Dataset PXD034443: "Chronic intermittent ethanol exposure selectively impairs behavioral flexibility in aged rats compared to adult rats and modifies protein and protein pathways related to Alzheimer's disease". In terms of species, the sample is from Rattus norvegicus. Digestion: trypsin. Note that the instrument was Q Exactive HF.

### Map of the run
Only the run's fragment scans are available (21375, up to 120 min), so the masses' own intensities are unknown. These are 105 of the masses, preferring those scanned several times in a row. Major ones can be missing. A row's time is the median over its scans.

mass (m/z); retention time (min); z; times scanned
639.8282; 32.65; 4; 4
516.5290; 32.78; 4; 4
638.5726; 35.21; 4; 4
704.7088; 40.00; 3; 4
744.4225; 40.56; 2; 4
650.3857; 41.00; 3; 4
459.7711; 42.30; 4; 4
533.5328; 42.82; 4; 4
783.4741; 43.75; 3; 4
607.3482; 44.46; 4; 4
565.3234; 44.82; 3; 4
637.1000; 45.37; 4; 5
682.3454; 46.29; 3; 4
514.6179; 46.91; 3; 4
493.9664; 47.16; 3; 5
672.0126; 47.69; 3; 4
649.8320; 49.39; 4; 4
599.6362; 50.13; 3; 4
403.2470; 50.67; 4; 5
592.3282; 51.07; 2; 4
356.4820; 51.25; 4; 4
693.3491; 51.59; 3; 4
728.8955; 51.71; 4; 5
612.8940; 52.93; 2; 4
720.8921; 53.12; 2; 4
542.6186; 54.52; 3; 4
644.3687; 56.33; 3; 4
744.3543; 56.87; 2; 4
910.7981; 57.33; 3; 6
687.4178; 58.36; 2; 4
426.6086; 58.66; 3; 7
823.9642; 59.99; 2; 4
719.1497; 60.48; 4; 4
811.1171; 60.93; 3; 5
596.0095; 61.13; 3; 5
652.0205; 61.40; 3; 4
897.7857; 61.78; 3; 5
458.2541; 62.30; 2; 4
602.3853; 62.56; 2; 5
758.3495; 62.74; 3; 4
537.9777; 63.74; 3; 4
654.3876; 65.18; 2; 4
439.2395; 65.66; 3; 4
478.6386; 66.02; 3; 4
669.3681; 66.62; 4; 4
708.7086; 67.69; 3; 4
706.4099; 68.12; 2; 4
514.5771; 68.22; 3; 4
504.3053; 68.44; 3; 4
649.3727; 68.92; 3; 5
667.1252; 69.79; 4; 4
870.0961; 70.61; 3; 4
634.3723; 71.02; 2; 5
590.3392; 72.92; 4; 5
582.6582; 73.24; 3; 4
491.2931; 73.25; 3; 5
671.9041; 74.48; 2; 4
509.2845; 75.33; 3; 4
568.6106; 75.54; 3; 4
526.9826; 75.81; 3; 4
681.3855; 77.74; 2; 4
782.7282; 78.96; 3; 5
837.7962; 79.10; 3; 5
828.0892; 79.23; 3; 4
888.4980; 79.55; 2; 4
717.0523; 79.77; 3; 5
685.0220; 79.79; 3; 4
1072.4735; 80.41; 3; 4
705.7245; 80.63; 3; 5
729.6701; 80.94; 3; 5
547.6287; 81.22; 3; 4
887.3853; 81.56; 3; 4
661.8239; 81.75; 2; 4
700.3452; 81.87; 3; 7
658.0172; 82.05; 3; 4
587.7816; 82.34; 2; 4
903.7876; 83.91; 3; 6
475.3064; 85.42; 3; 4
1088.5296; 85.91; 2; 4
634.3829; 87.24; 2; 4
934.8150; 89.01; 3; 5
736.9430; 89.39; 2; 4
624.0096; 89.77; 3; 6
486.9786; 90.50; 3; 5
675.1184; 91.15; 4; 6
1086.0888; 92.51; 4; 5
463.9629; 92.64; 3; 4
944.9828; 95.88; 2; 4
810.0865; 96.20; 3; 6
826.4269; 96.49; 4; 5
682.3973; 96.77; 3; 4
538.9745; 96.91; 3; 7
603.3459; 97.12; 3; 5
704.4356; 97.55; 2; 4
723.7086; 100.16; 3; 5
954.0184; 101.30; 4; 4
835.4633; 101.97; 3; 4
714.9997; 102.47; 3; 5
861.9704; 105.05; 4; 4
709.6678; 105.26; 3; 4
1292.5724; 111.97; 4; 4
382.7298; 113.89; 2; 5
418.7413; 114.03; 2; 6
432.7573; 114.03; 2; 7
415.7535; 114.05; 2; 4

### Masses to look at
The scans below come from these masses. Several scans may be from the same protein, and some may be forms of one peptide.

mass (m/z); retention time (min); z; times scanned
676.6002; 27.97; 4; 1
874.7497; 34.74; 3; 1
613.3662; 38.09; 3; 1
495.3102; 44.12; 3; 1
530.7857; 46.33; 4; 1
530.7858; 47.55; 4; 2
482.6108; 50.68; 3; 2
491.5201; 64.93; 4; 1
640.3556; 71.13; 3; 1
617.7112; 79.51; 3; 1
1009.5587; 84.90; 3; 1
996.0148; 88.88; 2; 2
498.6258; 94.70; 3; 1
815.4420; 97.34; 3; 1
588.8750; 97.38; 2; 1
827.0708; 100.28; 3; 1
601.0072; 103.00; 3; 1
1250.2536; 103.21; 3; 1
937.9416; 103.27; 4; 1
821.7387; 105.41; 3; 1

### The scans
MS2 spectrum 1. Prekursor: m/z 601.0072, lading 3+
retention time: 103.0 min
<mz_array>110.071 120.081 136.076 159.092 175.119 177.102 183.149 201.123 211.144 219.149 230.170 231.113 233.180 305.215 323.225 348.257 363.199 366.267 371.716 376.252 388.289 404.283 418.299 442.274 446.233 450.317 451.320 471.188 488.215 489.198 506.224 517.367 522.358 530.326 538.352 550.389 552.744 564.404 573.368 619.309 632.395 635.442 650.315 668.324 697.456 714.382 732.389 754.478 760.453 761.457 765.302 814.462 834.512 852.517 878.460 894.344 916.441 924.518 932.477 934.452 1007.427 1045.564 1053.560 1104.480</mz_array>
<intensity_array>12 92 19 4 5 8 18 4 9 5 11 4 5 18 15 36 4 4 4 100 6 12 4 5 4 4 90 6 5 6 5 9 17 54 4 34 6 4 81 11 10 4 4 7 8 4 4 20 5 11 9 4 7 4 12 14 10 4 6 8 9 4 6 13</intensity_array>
Candidate sequences: {"QFTELLSDIGFVK(+304.21)": 0.99}
Labelled peaks: immonium F (120.08), cleaved tag (305.22), y1 (451.32), b4-H2O (488.22), b4-NH3 (489.20), b4 (506.22), y2 (550.39), b5 (619.31), y3 (697.46), b6-H2O (714.38), b6 (732.39), y4 (754.48), b8-H2O (916.44), b8 (934.45)

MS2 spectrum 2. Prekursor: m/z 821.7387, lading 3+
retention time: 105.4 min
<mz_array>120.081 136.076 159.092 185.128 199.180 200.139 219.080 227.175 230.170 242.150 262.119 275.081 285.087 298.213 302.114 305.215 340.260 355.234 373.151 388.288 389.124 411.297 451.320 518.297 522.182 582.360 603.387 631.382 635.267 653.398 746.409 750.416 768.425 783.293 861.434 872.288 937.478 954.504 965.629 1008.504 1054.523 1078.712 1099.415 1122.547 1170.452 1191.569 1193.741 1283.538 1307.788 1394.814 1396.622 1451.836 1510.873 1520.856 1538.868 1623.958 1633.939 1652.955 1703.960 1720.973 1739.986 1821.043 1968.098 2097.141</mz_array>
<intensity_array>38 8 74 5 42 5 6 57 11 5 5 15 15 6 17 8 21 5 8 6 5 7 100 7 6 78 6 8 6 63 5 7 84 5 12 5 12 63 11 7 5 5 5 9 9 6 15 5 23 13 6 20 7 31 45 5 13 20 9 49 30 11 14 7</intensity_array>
Candidate sequences: {"LLLAGYDDFNC(+57.02)NIWDAMK(+304.21)": 0.99}
Labelled peaks: immonium F (120.08), immonium Y (136.08), immonium W (159.09), int(LA) (185.13), a2 (199.18), b2 (227.18), int(LAG) (242.15), int(FN) (262.12), int(NC(+57.02)) (275.08), int(LLA) (298.21), int(WD) (302.11), cleaved tag (305.22), b3 (340.26), int(LLAG) (355.23), int(WDA) (373.15), int(NC(+57.02)N) (389.12), b4 (411.30), y1 (451.32), y2 (582.36), a6 (603.39), b6 (631.38), y3 (653.40), b7 (746.41), y4-H2O (750.42), y4 (768.43), b8 (861.43), y5-NH3 (937.48), y5 (954.50), b9 (1008.50), b10 (1122.55), b12 (1396.62)

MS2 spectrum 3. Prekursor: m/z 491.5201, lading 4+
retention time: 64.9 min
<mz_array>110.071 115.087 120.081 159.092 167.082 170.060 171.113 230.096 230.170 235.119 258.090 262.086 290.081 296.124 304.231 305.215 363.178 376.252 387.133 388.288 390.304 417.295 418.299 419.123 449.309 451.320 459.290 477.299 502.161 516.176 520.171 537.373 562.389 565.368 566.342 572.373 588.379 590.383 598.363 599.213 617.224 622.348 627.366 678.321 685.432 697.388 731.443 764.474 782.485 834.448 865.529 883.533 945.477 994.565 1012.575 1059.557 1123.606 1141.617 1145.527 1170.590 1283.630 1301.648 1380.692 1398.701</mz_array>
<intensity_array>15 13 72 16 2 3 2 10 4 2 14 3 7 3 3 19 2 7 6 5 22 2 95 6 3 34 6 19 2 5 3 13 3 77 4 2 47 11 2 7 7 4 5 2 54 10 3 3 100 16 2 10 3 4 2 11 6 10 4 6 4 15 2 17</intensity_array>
Candidate sequences: {"(+304.21)-LFPC(+57.02)EETPPHK(+304.21)": 0.99}
Labelled peaks: immonium H (110.07), immonium F (120.08), int(PC(+57.02)-CO) (230.10), int(PH) (235.12), int(PC(+57.02)) (258.09), int(C(+57.02)E-CO) (262.09), int(C(+57.02)E) (290.08), cleaved tag (305.22), int(PC(+57.02)E) (387.13), a1 (390.30), b1 (418.30), int(C(+57.02)EE) (419.12), y1 (451.32), int(PC(+57.02)EE) (516.18), int(C(+57.02)EET) (520.17), a2 (537.37), b2 (565.37), y2 (588.38), int(PC(+57.02)EET) (617.22), y3 (685.43), y4-H2O (764.47), y4 (782.49), y5-H2O (865.53), y5 (883.53), y6-H2O (994.57), y6 (1012.58), y7-H2O (1123.61), y7 (1141.62), y8-H2O (1283.63), y8 (1301.65), y9-H2O (1380.69), y9 (1398.70)

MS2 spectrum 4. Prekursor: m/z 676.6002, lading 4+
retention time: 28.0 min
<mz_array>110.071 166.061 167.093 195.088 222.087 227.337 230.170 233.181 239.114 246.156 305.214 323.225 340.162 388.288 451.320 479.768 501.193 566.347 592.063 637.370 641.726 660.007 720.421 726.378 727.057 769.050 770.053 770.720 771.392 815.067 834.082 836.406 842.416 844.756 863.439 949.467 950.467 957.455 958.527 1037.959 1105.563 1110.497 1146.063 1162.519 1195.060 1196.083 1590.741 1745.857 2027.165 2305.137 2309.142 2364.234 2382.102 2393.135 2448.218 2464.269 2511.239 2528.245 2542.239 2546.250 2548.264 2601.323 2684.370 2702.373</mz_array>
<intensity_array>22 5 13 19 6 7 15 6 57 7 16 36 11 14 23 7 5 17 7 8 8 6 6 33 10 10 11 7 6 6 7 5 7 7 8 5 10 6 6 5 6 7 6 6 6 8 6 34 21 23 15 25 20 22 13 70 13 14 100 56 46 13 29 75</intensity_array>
Candidate sequences: {"(+304.21)-THTGEK(+304.21)PYAC(+57.02)SHC(+57.02)DK(+304.21)": 0.90}
Labelled peaks: immonium H (110.07), cleaved tag (305.21), y1 (451.32), y2 (566.35), b12³⁺ (660.01), y3 (726.38), y4 (863.44), y5 (950.47), y6 (1110.50)

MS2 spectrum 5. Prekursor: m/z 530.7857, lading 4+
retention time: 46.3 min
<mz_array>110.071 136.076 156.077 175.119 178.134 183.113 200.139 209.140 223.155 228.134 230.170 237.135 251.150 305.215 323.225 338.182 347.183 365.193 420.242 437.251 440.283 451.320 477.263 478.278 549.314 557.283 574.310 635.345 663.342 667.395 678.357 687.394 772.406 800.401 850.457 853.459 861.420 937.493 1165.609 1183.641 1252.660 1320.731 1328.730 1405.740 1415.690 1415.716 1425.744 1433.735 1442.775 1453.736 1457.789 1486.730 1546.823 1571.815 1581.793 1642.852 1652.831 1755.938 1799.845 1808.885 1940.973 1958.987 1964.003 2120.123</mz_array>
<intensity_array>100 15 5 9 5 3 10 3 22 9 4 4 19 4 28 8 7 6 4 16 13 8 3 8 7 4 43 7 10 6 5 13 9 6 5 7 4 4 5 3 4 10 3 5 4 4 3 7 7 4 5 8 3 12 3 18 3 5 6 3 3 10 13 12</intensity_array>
Candidate sequences: {"(+304.21)-HLNLAENSSYIHVYR": 0.99}
Labelled peaks: immonium H (110.07), immonium Y (136.08), y1 (175.12), int(LN-CO) (200.14), int(HV-CO) (209.14), int(IH-CO) (223.16), int(LN) (228.13), int(HV) (237.14), int(IH) (251.15), cleaved tag (305.22), y2 (338.18), y3 (437.25), y4-NH3 (557.28), y4 (574.31), y5 (687.39), y6 (850.46), y7 (937.49), b8 (1183.64), b9-H2O (1252.66), a10 (1405.74), b10-H2O (1415.72), b10 (1433.74), b11 (1546.82), parent (2120.12)

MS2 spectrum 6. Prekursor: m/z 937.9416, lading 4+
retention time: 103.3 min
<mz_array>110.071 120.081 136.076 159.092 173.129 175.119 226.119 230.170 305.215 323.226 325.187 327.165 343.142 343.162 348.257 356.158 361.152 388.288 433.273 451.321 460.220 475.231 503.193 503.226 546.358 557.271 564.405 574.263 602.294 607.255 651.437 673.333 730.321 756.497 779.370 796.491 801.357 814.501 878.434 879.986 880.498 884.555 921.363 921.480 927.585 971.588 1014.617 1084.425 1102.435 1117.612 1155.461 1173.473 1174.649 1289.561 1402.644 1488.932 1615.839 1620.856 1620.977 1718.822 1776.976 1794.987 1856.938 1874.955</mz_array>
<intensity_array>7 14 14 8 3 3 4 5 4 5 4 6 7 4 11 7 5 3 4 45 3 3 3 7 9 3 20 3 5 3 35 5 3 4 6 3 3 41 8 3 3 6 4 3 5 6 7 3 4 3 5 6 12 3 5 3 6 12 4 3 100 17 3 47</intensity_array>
Candidate sequences: {"SSWVM(+15.99)TC(+57.02)AYAPSGNFVAC(+57.02)GGLDNIC(+57.02)SIYSLK(+304.21)": 0.90}
Labelled peaks: immonium F (120.08), immonium Y (136.08), immonium W (159.09), cleaved tag (305.22), b3-H2O (343.14), int(LDN) (343.16), int(PSGN) (356.16), b3 (361.15), y1 (451.32), b4 (460.22), int(DNIC(+57.02)) (503.19), int(PSGNF) (503.23), y2 (564.41), int(PSGNFV) (602.29), b5 (607.26), y3 (651.44), y4-H2O (796.49), y4 (814.50), b8-H2O (921.36), y5 (927.59), y6 (1014.62), b9-H2O (1084.43), b9 (1102.44), b10-H2O (1155.46), b10 (1173.47), y7 (1174.65)

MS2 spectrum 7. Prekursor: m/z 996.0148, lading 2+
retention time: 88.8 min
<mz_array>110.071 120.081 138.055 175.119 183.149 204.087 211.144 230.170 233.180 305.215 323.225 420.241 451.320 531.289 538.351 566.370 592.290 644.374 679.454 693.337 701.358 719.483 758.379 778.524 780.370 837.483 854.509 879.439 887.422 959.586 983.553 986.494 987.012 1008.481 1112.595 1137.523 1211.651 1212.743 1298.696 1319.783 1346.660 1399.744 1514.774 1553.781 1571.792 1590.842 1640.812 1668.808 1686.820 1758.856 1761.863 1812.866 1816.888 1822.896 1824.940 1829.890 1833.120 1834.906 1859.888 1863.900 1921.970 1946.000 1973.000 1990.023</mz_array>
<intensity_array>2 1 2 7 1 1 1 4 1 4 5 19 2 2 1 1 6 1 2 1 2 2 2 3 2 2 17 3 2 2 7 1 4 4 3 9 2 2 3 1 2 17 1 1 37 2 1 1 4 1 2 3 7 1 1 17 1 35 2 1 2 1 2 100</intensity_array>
Candidate sequences: {"(+304.21)-N(+0.98)GDTSVEEPLLNLER": 0.99}
Labelled peaks: y1 (175.12), int(PL-CO) (183.15), int(PL) (211.14), cleaved tag (305.22), b1 (420.24), y4 (531.29), b3 (592.29), y5 (644.37), b4 (693.34), b5 (780.37), y7-NH3 (837.48), y7 (854.51), b6 (879.44), y8 (983.55), parent-H2O²⁺ (987.01), b7 (1008.48), y9 (1112.60), b8 (1137.52), y11 (1298.70), y12 (1399.74), y13 (1514.77), y14-H2O (1553.78), y14 (1571.79)

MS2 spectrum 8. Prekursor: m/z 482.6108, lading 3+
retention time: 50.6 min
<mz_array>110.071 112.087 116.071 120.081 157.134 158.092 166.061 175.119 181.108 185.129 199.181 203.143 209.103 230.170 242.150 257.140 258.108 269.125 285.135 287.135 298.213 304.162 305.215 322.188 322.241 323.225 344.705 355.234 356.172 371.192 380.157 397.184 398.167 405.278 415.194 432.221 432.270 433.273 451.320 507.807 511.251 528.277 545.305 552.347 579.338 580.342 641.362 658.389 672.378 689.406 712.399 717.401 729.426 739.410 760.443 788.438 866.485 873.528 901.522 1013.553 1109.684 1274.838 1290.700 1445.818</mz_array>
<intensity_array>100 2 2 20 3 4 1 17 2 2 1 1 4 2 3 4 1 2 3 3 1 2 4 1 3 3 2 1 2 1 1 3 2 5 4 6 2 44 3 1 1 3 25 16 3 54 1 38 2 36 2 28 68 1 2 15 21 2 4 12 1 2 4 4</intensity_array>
Candidate sequences: {"(+304.21)-QFHAILQER": 0.99}
Labelled peaks: immonium H (110.07), immonium R-NH3 (112.09), immonium F (120.08), int(AI-CO) (157.13), y1-NH3 (158.09), y1 (175.12), int(HA-CO) (181.11), int(AI) (185.13), int(HA) (209.10), int(LQ) (242.15), int(FH-CO) (257.14), int(QE) (258.11), int(FH) (285.14), y2-NH3 (287.14), int(AIL) (298.21), y2 (304.16), cleaved tag (305.22), int(HAI) (322.19), int(ILQ) (355.23), int(FHA) (356.17), int(LQE) (371.19), a1 (405.28), y3-NH3 (415.19), y3 (432.22), b1 (433.27), b6²⁺ (507.81), y4-NH3 (528.28), y4 (545.31), a2 (552.35), b2 (580.34), y5-NH3 (641.36), y5 (658.39), a3 (689.41), y6-NH3 (712.40), b3 (717.40), y6 (729.43), a4 (760.44), b4 (788.44), y7 (866.49), a5 (873.53), b5 (901.52), y8 (1013.55), parent (1445.82)

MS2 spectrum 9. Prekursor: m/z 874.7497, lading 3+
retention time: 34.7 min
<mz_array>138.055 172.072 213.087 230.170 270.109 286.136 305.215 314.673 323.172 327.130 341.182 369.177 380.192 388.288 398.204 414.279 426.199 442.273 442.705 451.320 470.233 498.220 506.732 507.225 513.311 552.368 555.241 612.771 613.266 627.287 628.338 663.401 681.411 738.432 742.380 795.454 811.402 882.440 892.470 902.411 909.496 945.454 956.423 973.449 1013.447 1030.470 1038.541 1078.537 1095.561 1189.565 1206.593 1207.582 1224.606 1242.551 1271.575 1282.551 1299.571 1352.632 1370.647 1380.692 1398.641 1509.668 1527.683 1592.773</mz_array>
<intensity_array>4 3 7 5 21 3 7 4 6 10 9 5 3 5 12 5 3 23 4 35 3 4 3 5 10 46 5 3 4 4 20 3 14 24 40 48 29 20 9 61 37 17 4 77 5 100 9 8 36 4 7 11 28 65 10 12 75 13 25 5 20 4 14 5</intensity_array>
Candidate sequences: {"(+304.21)-HADNC(+57.02)AGPDGVEGENGGETK(+304.21)": 0.99}
Labelled peaks: int(NG) (172.07), int(PD) (213.09), int(GPD) (270.11), cleaved tag (305.22), b3²⁺ (314.67), int(GPDG) (327.13), int(PDGV) (369.18), a1 (414.28), b1 (442.27), b5-H2O²⁺ (442.71), y1 (451.32), int(PDGVE) (498.22), b7-H2O²⁺ (506.73), b7-NH3²⁺ (507.23), b2 (513.31), y2 (552.37), int(PDGVEG) (555.24), b9-H2O²⁺ (612.77), b9-NH3²⁺ (613.27), b3 (628.34), y3-H2O (663.40), y3 (681.41), y4 (738.43), b4 (742.38), y5 (795.45), y6-NH3 (892.47), b5 (902.41), y6 (909.50), a6 (945.45), b6-NH3 (956.42), b6 (973.45), b7-NH3 (1013.45), b7 (1030.47), y7 (1038.54), y8-NH3 (1078.54), y8 (1095.56), y9-H2O (1206.59), y9-NH3 (1207.58), y9 (1224.61), b9 (1242.55), a10 (1271.58), b10-NH3 (1282.55), b10 (1299.57), a11 (1370.65), y11 (1380.69), b11 (1398.64), b12-H2O (1509.67), b12 (1527.68), y13 (1592.77)

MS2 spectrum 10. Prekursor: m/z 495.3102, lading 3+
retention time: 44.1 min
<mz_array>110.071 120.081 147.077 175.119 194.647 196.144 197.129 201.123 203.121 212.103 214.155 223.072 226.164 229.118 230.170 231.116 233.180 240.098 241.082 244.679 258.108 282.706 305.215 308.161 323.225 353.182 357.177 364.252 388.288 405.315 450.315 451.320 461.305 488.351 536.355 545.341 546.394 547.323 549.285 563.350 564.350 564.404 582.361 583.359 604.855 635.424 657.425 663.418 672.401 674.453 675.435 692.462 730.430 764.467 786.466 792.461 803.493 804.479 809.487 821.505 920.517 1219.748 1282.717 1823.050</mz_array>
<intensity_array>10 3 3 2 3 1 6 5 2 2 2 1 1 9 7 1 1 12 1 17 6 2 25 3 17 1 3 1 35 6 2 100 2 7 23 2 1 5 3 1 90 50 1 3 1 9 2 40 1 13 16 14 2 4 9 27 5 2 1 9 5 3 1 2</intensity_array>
Candidate sequences: {"K(+304.21)MVEQLK(+304.21)": 0.65, "(+304.21)-KMVEQLK(+304.21)": 0.05}
Labelled peaks for the first candidate: int(VE-CO) (201.12), int(MV-CO) (203.12), y1²⁺ (226.16), int(VE) (229.12), int(MV) (231.12), int(EQ-H2O) (240.10), int(EQ) (258.11), y2²⁺ (282.71), cleaved tag (305.22), int(VEQ) (357.18), a1 (405.32), y1 (451.32), a2 (536.36), y2-H2O (546.39), b2-NH3 (547.32), b2 (564.35), y2 (564.40), a3 (635.42), b3 (663.42), y3-H2O (674.45), y3-NH3 (675.44), y3 (692.46), a4 (764.47), b4 (792.46), y4-H2O (803.49), y4-NH3 (804.48), y4 (821.51), b5 (920.52)

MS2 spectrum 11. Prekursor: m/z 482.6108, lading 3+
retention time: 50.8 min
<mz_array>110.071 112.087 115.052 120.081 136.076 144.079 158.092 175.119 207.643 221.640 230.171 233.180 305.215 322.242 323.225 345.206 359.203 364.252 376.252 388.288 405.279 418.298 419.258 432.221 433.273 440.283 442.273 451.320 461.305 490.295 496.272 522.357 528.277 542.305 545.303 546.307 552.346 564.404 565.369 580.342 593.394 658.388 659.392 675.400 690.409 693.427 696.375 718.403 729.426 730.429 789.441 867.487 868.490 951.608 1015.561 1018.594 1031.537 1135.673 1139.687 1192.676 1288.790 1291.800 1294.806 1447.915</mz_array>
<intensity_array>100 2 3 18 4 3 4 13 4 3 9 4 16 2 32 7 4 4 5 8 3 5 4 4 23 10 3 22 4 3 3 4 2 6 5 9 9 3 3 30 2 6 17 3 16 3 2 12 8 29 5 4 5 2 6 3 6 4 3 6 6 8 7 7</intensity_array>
The same precursor as scan 8 and at about the same time. Shared peaks include that scan's b1, b2, y1, y3, y4, y5 and y6.
Candidate sequences: {"(+304.21)-QFHAILQER": 0.99}
Labelled peaks: immonium H (110.07), immonium R-NH3 (112.09), immonium F (120.08), y1-NH3 (158.09), y1 (175.12), cleaved tag (305.22), b3²⁺ (359.20), a1 (405.28), y3 (432.22), b1 (433.27), y4-NH3 (528.28), y4 (545.30), a2 (552.35), b2 (580.34), y5 (658.39), y6 (729.43)

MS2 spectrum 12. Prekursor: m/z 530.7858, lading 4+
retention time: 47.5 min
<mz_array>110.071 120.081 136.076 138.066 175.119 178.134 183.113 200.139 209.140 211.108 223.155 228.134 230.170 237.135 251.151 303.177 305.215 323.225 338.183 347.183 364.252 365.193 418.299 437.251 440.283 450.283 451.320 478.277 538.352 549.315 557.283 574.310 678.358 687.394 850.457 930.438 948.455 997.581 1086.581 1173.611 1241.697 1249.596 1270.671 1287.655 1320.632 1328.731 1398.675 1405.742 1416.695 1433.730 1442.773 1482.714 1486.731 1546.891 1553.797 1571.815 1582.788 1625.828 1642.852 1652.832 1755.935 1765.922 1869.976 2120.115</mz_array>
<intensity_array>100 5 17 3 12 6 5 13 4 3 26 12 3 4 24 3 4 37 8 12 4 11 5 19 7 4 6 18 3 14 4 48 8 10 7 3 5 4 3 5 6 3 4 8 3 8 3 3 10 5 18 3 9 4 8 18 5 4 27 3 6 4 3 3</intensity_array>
The same precursor as scan 5. The peaks in common include scan 5's b10, y1, y2, y3, y4, y5 and y6.
Candidate sequences: {"(+304.21)-HLNLAENSSYIHVYR": 0.90}
Labelled peaks: immonium H (110.07), immonium Y (136.08), y1 (175.12), cleaved tag (305.22), y2 (338.18), y3 (437.25), y4-NH3 (557.28), y4 (574.31), y5 (687.39), y6 (850.46), y10-H2O (1249.60), b9 (1270.67), y11-H2O (1320.63), a10 (1405.74), b10 (1433.73), b13-NH3 (1765.92), parent (2120.12)

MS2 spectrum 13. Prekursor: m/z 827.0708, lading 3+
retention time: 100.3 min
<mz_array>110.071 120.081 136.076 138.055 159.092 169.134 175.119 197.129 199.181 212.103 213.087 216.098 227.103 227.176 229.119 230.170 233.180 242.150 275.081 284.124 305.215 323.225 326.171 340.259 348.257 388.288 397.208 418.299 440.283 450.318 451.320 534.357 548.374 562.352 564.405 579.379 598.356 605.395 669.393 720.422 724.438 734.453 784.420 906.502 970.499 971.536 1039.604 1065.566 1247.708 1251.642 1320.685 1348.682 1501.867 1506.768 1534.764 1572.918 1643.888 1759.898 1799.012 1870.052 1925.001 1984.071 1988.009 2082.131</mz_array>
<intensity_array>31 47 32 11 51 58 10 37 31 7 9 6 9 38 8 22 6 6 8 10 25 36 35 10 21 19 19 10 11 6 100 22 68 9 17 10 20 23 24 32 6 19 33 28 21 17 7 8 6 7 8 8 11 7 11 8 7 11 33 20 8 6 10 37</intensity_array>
Relative to scan 2, the neutral mass is about 16.00 Da heavier. The peaks in common include that scan's b2, b3 and y1. Moved by the same mass: scan 2's y2 to 598.36, y3 to 669.39, y4 to 784.42, y5 to 970.50.
Candidate sequences: {"LLLAGYDDFNC(+57.02)NIWDAM(+15.99)K(+304.21)": 0.90}
Labelled peaks: immonium F (120.08), immonium Y (136.08), immonium W (159.09), a2 (199.18), b2 (227.18), int(LAG) (242.15), cleaved tag (305.22), b3 (340.26), y1 (451.32), y2-CH4SO (534.36), y2 (598.36), y3-CH4SO (605.40), y3 (669.39), y4-CH4SO (720.42), y4 (784.42), y5-CH4SO (906.50), y5 (970.50), y6-H2O (1065.57)

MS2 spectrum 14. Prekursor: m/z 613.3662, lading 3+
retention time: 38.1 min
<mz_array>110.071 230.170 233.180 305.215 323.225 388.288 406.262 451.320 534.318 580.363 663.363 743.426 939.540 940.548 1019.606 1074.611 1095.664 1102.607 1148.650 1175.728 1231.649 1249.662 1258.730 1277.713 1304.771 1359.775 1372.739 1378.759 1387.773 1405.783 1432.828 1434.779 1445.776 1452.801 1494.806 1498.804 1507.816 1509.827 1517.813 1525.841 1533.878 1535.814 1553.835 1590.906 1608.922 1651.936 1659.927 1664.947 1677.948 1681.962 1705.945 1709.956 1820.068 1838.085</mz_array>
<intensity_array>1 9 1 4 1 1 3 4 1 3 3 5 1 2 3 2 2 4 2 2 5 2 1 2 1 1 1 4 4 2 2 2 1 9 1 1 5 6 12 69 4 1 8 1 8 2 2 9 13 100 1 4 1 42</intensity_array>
Candidate sequences: {"(+304.21)-TQEK(+304.21)YEK(+304.21)": 0.90}
Labelled peaks: cleaved tag (305.22), b1 (406.26), y1 (451.32), b2 (534.32), y2 (580.36), b3 (663.36), y3 (743.43), b4 (1095.66), y4 (1175.73), b5 (1258.73), y5 (1304.77), a6 (1359.78), b6 (1387.77), y6 (1432.83), parent (1838.09)

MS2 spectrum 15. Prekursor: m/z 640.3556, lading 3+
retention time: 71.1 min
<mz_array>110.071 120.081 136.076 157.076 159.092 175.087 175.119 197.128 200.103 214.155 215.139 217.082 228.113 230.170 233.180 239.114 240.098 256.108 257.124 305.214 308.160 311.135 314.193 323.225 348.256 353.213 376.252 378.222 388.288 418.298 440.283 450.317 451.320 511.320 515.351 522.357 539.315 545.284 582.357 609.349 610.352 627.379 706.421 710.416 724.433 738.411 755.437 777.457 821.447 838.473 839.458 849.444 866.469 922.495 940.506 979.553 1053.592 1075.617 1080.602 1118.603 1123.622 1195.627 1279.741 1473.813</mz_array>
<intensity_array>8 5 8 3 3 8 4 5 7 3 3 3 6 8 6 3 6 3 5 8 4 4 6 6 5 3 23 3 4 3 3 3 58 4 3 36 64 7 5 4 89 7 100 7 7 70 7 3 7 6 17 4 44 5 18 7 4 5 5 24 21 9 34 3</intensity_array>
Candidate sequences: {"(+304.21)-AYAQQLTDW(+15.99)AK(+304.21)": 0.90}
Labelled peaks: immonium Y (136.08), immonium W (159.09), int(LT-H2O) (197.13), int(AQ) (200.10), int(LT) (215.14), int(TD) (217.08), int(QQ) (257.12), cleaved tag (305.21), a1 (348.26), b1 (376.25), y1 (451.32), a2 (511.32), y2 (522.36), b2 (539.32), a3 (582.36), b3 (610.35), y3-H2O (706.42), a4 (710.42), y3 (724.43), b4 (738.41), y4-H2O (821.45), a5 (838.47), y4 (839.46), b5-NH3 (849.44), b5 (866.47), y5-H2O (922.50), y5 (940.51), b6 (979.55), y6 (1053.59), b7 (1080.60), b8 (1195.63)

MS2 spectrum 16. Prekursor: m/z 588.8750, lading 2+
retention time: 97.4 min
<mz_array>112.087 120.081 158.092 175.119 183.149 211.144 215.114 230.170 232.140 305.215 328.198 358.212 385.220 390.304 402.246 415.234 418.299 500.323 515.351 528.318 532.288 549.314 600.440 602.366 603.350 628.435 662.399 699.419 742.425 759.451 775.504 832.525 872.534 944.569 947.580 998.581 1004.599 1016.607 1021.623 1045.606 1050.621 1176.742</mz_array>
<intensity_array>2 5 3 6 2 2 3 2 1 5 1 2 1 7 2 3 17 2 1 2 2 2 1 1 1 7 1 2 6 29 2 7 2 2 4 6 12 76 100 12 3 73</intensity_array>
Candidate sequences: {"(+304.21)-LPLFGLGR": 0.99}
Labelled peaks: immonium R-NH3 (112.09), immonium F (120.08), y1-NH3 (158.09), y1 (175.12), y2-NH3 (215.11), y2 (232.14), cleaved tag (305.22), y3-NH3 (328.20), int(PLF) (358.21), y4-NH3 (385.22), a1 (390.30), y4 (402.25), int(PLFG) (415.23), b1 (418.30), b2 (515.35), int(PLFGL) (528.32), y5-NH3 (532.29), y5 (549.31), a3 (600.44), b3 (628.44), y6 (662.40), y7-NH3 (742.43), y7 (759.45), b4 (775.50), b5 (832.53), parent (1176.74)

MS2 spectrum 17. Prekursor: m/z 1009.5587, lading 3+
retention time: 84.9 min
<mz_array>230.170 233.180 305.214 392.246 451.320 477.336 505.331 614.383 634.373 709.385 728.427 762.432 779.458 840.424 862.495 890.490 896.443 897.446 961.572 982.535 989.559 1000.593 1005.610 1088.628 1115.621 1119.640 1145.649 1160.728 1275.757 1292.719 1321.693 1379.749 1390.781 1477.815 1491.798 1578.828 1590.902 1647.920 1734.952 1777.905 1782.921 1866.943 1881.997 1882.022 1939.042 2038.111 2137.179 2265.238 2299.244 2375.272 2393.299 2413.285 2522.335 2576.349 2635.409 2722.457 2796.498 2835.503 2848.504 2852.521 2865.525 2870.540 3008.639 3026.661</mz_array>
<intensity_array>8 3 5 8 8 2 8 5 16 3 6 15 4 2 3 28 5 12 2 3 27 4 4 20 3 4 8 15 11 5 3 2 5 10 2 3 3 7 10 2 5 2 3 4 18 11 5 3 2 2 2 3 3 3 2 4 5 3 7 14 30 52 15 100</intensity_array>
Candidate sequences: {"(+304.21)-SIEQQVVGFSGLSDDK(+304.21)NYK(+304.21)": 0.99}
Labelled peaks: cleaved tag (305.21), b1 (392.25), y1 (451.32), a2 (477.34), b2 (505.33), y2 (614.38), b3 (634.37), y3 (728.43), b4 (762.43), a5 (862.50), b5 (890.49), b6 (989.56), b7 (1088.63), b8 (1145.65), y4 (1160.73), y5 (1275.76), b9 (1292.72), b10 (1379.75), y6 (1390.78), y7 (1477.82), y8 (1590.90), y9 (1647.92), y10 (1734.95), b15 (1866.94), y11 (1882.02), y12 (1939.04), y13 (2038.11), y14 (2137.18), y15 (2265.24), b16 (2299.24), y16-H2O (2375.27), y16 (2393.30), b17 (2413.29), y17 (2522.34), b18 (2576.35), y18 (2635.41), parent (3026.66)

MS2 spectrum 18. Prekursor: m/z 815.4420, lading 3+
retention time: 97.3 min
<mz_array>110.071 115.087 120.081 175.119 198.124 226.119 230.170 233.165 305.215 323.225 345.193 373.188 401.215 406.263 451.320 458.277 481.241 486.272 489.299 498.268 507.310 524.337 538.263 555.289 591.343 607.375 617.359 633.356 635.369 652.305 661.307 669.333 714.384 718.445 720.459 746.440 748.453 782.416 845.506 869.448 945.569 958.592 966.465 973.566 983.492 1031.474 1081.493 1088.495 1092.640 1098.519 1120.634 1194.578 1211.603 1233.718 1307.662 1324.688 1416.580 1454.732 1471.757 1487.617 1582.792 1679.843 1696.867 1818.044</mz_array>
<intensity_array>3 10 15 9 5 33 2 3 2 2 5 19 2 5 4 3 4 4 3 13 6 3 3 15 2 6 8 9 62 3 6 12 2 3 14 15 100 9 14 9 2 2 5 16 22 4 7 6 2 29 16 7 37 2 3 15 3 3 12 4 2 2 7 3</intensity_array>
Candidate sequences: {"(+304.21)-TTQIPQFILDNSLNGPPER": 0.99}
Labelled peaks: immonium F (120.08), y1 (175.12), int(PQ-CO) (198.12), int(PQ) (226.12), cleaved tag (305.22), int(PQF) (373.19), y3 (401.22), b1 (406.26), y4-NH3 (481.24), int(IPQF) (486.27), b2-H2O (489.30), y4 (498.27), b2 (507.31), y5-NH3 (538.26), y5 (555.29), a3 (607.38), b3-H2O (617.36), b3 (635.37), y6-NH3 (652.31), y6 (669.33), int(PQFILD) (714.38), a4 (720.46), b4 (748.45), y7 (782.42), b5 (845.51), y8 (869.45), a6 (945.57), y9-NH3 (966.47), b6 (973.57), y9 (983.49), y10-NH3 (1081.49), a7 (1092.64), y10 (1098.52), b7 (1120.63), y11-NH3 (1194.58), y11 (1211.60), b8 (1233.72), y12-NH3 (1307.66), y12 (1324.69), y13-NH3 (1454.73), y13 (1471.76), y14-NH3 (1582.79), y15-NH3 (1679.84), y15 (1696.87)

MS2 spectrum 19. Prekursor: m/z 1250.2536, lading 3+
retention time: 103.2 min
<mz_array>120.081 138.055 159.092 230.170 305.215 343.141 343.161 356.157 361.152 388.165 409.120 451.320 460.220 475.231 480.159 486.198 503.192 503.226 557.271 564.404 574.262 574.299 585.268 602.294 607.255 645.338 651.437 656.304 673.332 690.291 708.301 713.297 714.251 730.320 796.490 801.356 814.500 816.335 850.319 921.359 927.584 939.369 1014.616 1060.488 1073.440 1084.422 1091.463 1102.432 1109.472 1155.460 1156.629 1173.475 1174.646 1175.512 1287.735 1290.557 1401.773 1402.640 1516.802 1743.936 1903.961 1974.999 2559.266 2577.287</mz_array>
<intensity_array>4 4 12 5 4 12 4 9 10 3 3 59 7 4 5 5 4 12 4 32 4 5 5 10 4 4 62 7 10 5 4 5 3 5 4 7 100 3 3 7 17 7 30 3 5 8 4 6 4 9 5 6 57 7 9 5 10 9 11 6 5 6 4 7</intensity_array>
Same neutral mass as scan 6, in a different charge state and at about the same time. The peaks in common include that scan's b10, y1, y2, y3, y4, y5, y6 and y7.
Candidate sequences: {"SSWVM(+15.99)TC(+57.02)AYAPSGNFVAC(+57.02)GGLDNIC(+57.02)SIYSLK(+304.21)": 0.99}
Labelled peaks: immonium F (120.08), immonium W (159.09), cleaved tag (305.22), b3-H2O (343.14), int(LDN) (343.16), int(PSGN) (356.16), b3 (361.15), int(NIC(+57.02)) (388.17), int(M(+15.99)TC(+57.02)) (409.12), y1 (451.32), b4 (460.22), int(M(+15.99)TC(+57.02)A) (480.16), int(DNIC(+57.02)) (503.19), int(PSGNF) (503.23), y2 (564.40), int(PSGNFV) (602.29), b5 (607.26), y3 (651.44), b6-H2O (690.29), b6 (708.30), y4-H2O (796.49), y4 (814.50), b7-H2O (850.32), b8-H2O (921.36), y5 (927.58), b8 (939.37), y6 (1014.62), b9-H2O (1084.42), b9 (1102.43), b10-CH4SO (1109.47), b10-H2O (1155.46), y7-H2O (1156.63), b10 (1173.48), y7 (1174.65), y8 (1287.74), y9 (1401.77), y10 (1516.80), y13 (1743.94), y14 (1903.96), y15 (1975.00), y21-NH3 (2559.27)

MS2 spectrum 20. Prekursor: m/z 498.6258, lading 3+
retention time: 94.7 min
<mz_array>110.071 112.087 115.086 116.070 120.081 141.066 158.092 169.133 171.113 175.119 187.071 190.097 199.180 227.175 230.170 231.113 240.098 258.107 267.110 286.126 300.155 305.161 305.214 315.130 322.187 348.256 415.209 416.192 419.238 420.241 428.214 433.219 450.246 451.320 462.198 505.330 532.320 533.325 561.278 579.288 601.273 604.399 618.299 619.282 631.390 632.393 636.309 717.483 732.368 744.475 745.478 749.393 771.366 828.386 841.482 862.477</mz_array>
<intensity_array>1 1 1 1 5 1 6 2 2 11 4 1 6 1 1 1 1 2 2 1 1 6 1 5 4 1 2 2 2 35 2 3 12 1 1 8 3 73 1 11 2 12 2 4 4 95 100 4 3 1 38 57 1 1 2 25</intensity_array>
Candidate sequences: {"(+304.21)-DLVLLGEQFR": 0.99}
Labelled peaks: immonium R-NH3 (112.09), immonium F (120.08), y1-NH3 (158.09), int(LG) (171.11), y1 (175.12), int(GE) (187.07), int(LL-CO) (199.18), int(LL) (227.18), int(EQ-H2O) (240.10), int(EQ) (258.11), int(LGE) (300.16), y2-NH3 (305.16), cleaved tag (305.21), int(GEQ) (315.13), y2 (322.19), b1 (420.24), int(LGEQ) (428.21), y3-NH3 (433.22), y3 (450.25), int(GEQF) (462.20), a2 (505.33), b2 (533.33), y4-H2O (561.28), y4 (579.29), a3 (604.40), y5-H2O (618.30), y5-NH3 (619.28), b3 (632.39), y5 (636.31), a4 (717.48), y6-NH3 (732.37), b4 (745.48), y6 (749.39), y7 (862.48)

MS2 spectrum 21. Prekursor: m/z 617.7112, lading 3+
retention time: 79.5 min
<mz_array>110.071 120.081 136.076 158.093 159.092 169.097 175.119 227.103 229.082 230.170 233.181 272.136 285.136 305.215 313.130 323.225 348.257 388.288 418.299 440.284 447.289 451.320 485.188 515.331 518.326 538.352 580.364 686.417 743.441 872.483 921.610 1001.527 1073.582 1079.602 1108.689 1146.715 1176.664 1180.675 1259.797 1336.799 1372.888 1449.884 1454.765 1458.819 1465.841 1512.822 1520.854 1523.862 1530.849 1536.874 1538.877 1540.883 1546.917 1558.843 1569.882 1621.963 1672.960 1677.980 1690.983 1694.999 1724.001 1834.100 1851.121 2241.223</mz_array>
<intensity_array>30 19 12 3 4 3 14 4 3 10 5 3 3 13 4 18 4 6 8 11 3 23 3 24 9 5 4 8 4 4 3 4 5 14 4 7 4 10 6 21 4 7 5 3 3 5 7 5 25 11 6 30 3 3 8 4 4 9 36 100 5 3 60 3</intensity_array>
Candidate sequences: {"(+304.21)-LK(+304.21)EEIDLLNR": 0.90}
Labelled peaks: y1-NH3 (158.09), y1 (175.12), y2-NH3 (272.14), cleaved tag (305.22), b1 (418.30), y4 (515.33), y6 (743.44), y7 (872.48), y8 (1001.53), b4 (1108.69), b6 (1336.80), b7 (1449.88), parent (1851.12)

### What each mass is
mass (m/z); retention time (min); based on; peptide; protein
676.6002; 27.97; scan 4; (+304.21)-THTGEK(+304.21)PYAC(+57.02)SHC(+57.02)DK(+304.21); Ctcf
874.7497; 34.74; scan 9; (+304.21)-HADNC(+57.02)AGPDGVEGENGGETK(+304.21); Ctcf
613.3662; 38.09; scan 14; (+304.21)-TQEK(+304.21)YEK(+304.21); Pacsin1
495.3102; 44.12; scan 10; K(+304.21)MVEQLK(+304.21) (uncertain); Gng3, if the peptide is right
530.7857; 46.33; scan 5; (+304.21)-HLNLAENSSYIHVYR; Pacsin1
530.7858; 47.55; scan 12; (+304.21)-HLNLAENSSYIHVYR; Pacsin1
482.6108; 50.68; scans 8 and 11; (+304.21)-QFHAILQER; Dhx57
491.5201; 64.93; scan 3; (+304.21)-LFPC(+57.02)EETPPHK(+304.21); Bag5
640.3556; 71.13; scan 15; (+304.21)-AYAQQLTDW(+15.99)AK(+304.21); Pacsin1
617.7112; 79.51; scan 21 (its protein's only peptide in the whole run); (+304.21)-LK(+304.21)EEIDLLNR; Pawr (rests on one peptide)
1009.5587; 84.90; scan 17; (+304.21)-SIEQQVVGFSGLSDDK(+304.21)NYK(+304.21); Bag5
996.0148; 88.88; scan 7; (+304.21)-N(+0.98)GDTSVEEPLLNLER; Mrps34
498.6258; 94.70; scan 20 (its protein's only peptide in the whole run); (+304.21)-DLVLLGEQFR; Gucy1b1 (rests on one peptide)
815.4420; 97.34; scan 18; (+304.21)-TTQIPQFILDNSLNGPPER; Dhx57
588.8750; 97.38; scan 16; (+304.21)-LPLFGLGR; Mrps34
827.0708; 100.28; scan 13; LLLAGYDDFNC(+57.02)NIWDAM(+15.99)K(+304.21); Gnb2
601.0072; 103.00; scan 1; QFTELLSDIGFVK(+304.21); Dhx57
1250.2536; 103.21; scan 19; SSWVM(+15.99)TC(+57.02)AYAPSGNFVAC(+57.02)GGLDNIC(+57.02)SIYSLK(+304.21); Gnb2
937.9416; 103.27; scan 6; SSWVM(+15.99)TC(+57.02)AYAPSGNFVAC(+57.02)GGLDNIC(+57.02)SIYSLK(+304.21); Gnb2
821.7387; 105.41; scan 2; LLLAGYDDFNC(+57.02)NIWDAMK(+304.21); Gnb2

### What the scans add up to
- Scans 1, 8, 11 and 18: 3 peptides of RNA helicase (Dhx57, A0A0G2JZH9). These scans cover residues 632-640, 673-691 and 1265-1277 of its 1486 residues.
- Scans 2, 6, 13 and 19: 2 peptides of Guanine nucleotide-binding protein G(I)/G(S)/G(T) subunit beta-2 (Gnb2, P54313). These scans cover residues 97-127 and 284-301 of its 340 residues.
- Scans 3 and 17: 2 peptides of BAG family molecular chaperone regulator 5 (Bag5, Q5QJC9). These scans cover residues 22-40 and 357-367 of its 447 residues.
- Scans 4 and 9: 2 peptides of Transcriptional repressor CTCF (Ctcf, Q9R1D1). These scans cover residues 516-530 and 573-592 of its 737 residues.
- Scans 5, 12, 14 and 15: 3 peptides of Protein kinase C and casein kinase substrate in neurons protein 1 (Pacsin1, Q9Z0W5). These scans cover residues 52-62, 202-208 and 252-266 of its 441 residues.
- Scans 7 and 16: 2 peptides of SplA/ryanodine receptor domain and SOCS box containing 3 (Mrps34, D4ABM5). These scans cover residues 101-108 and 211-225 of its 248 residues.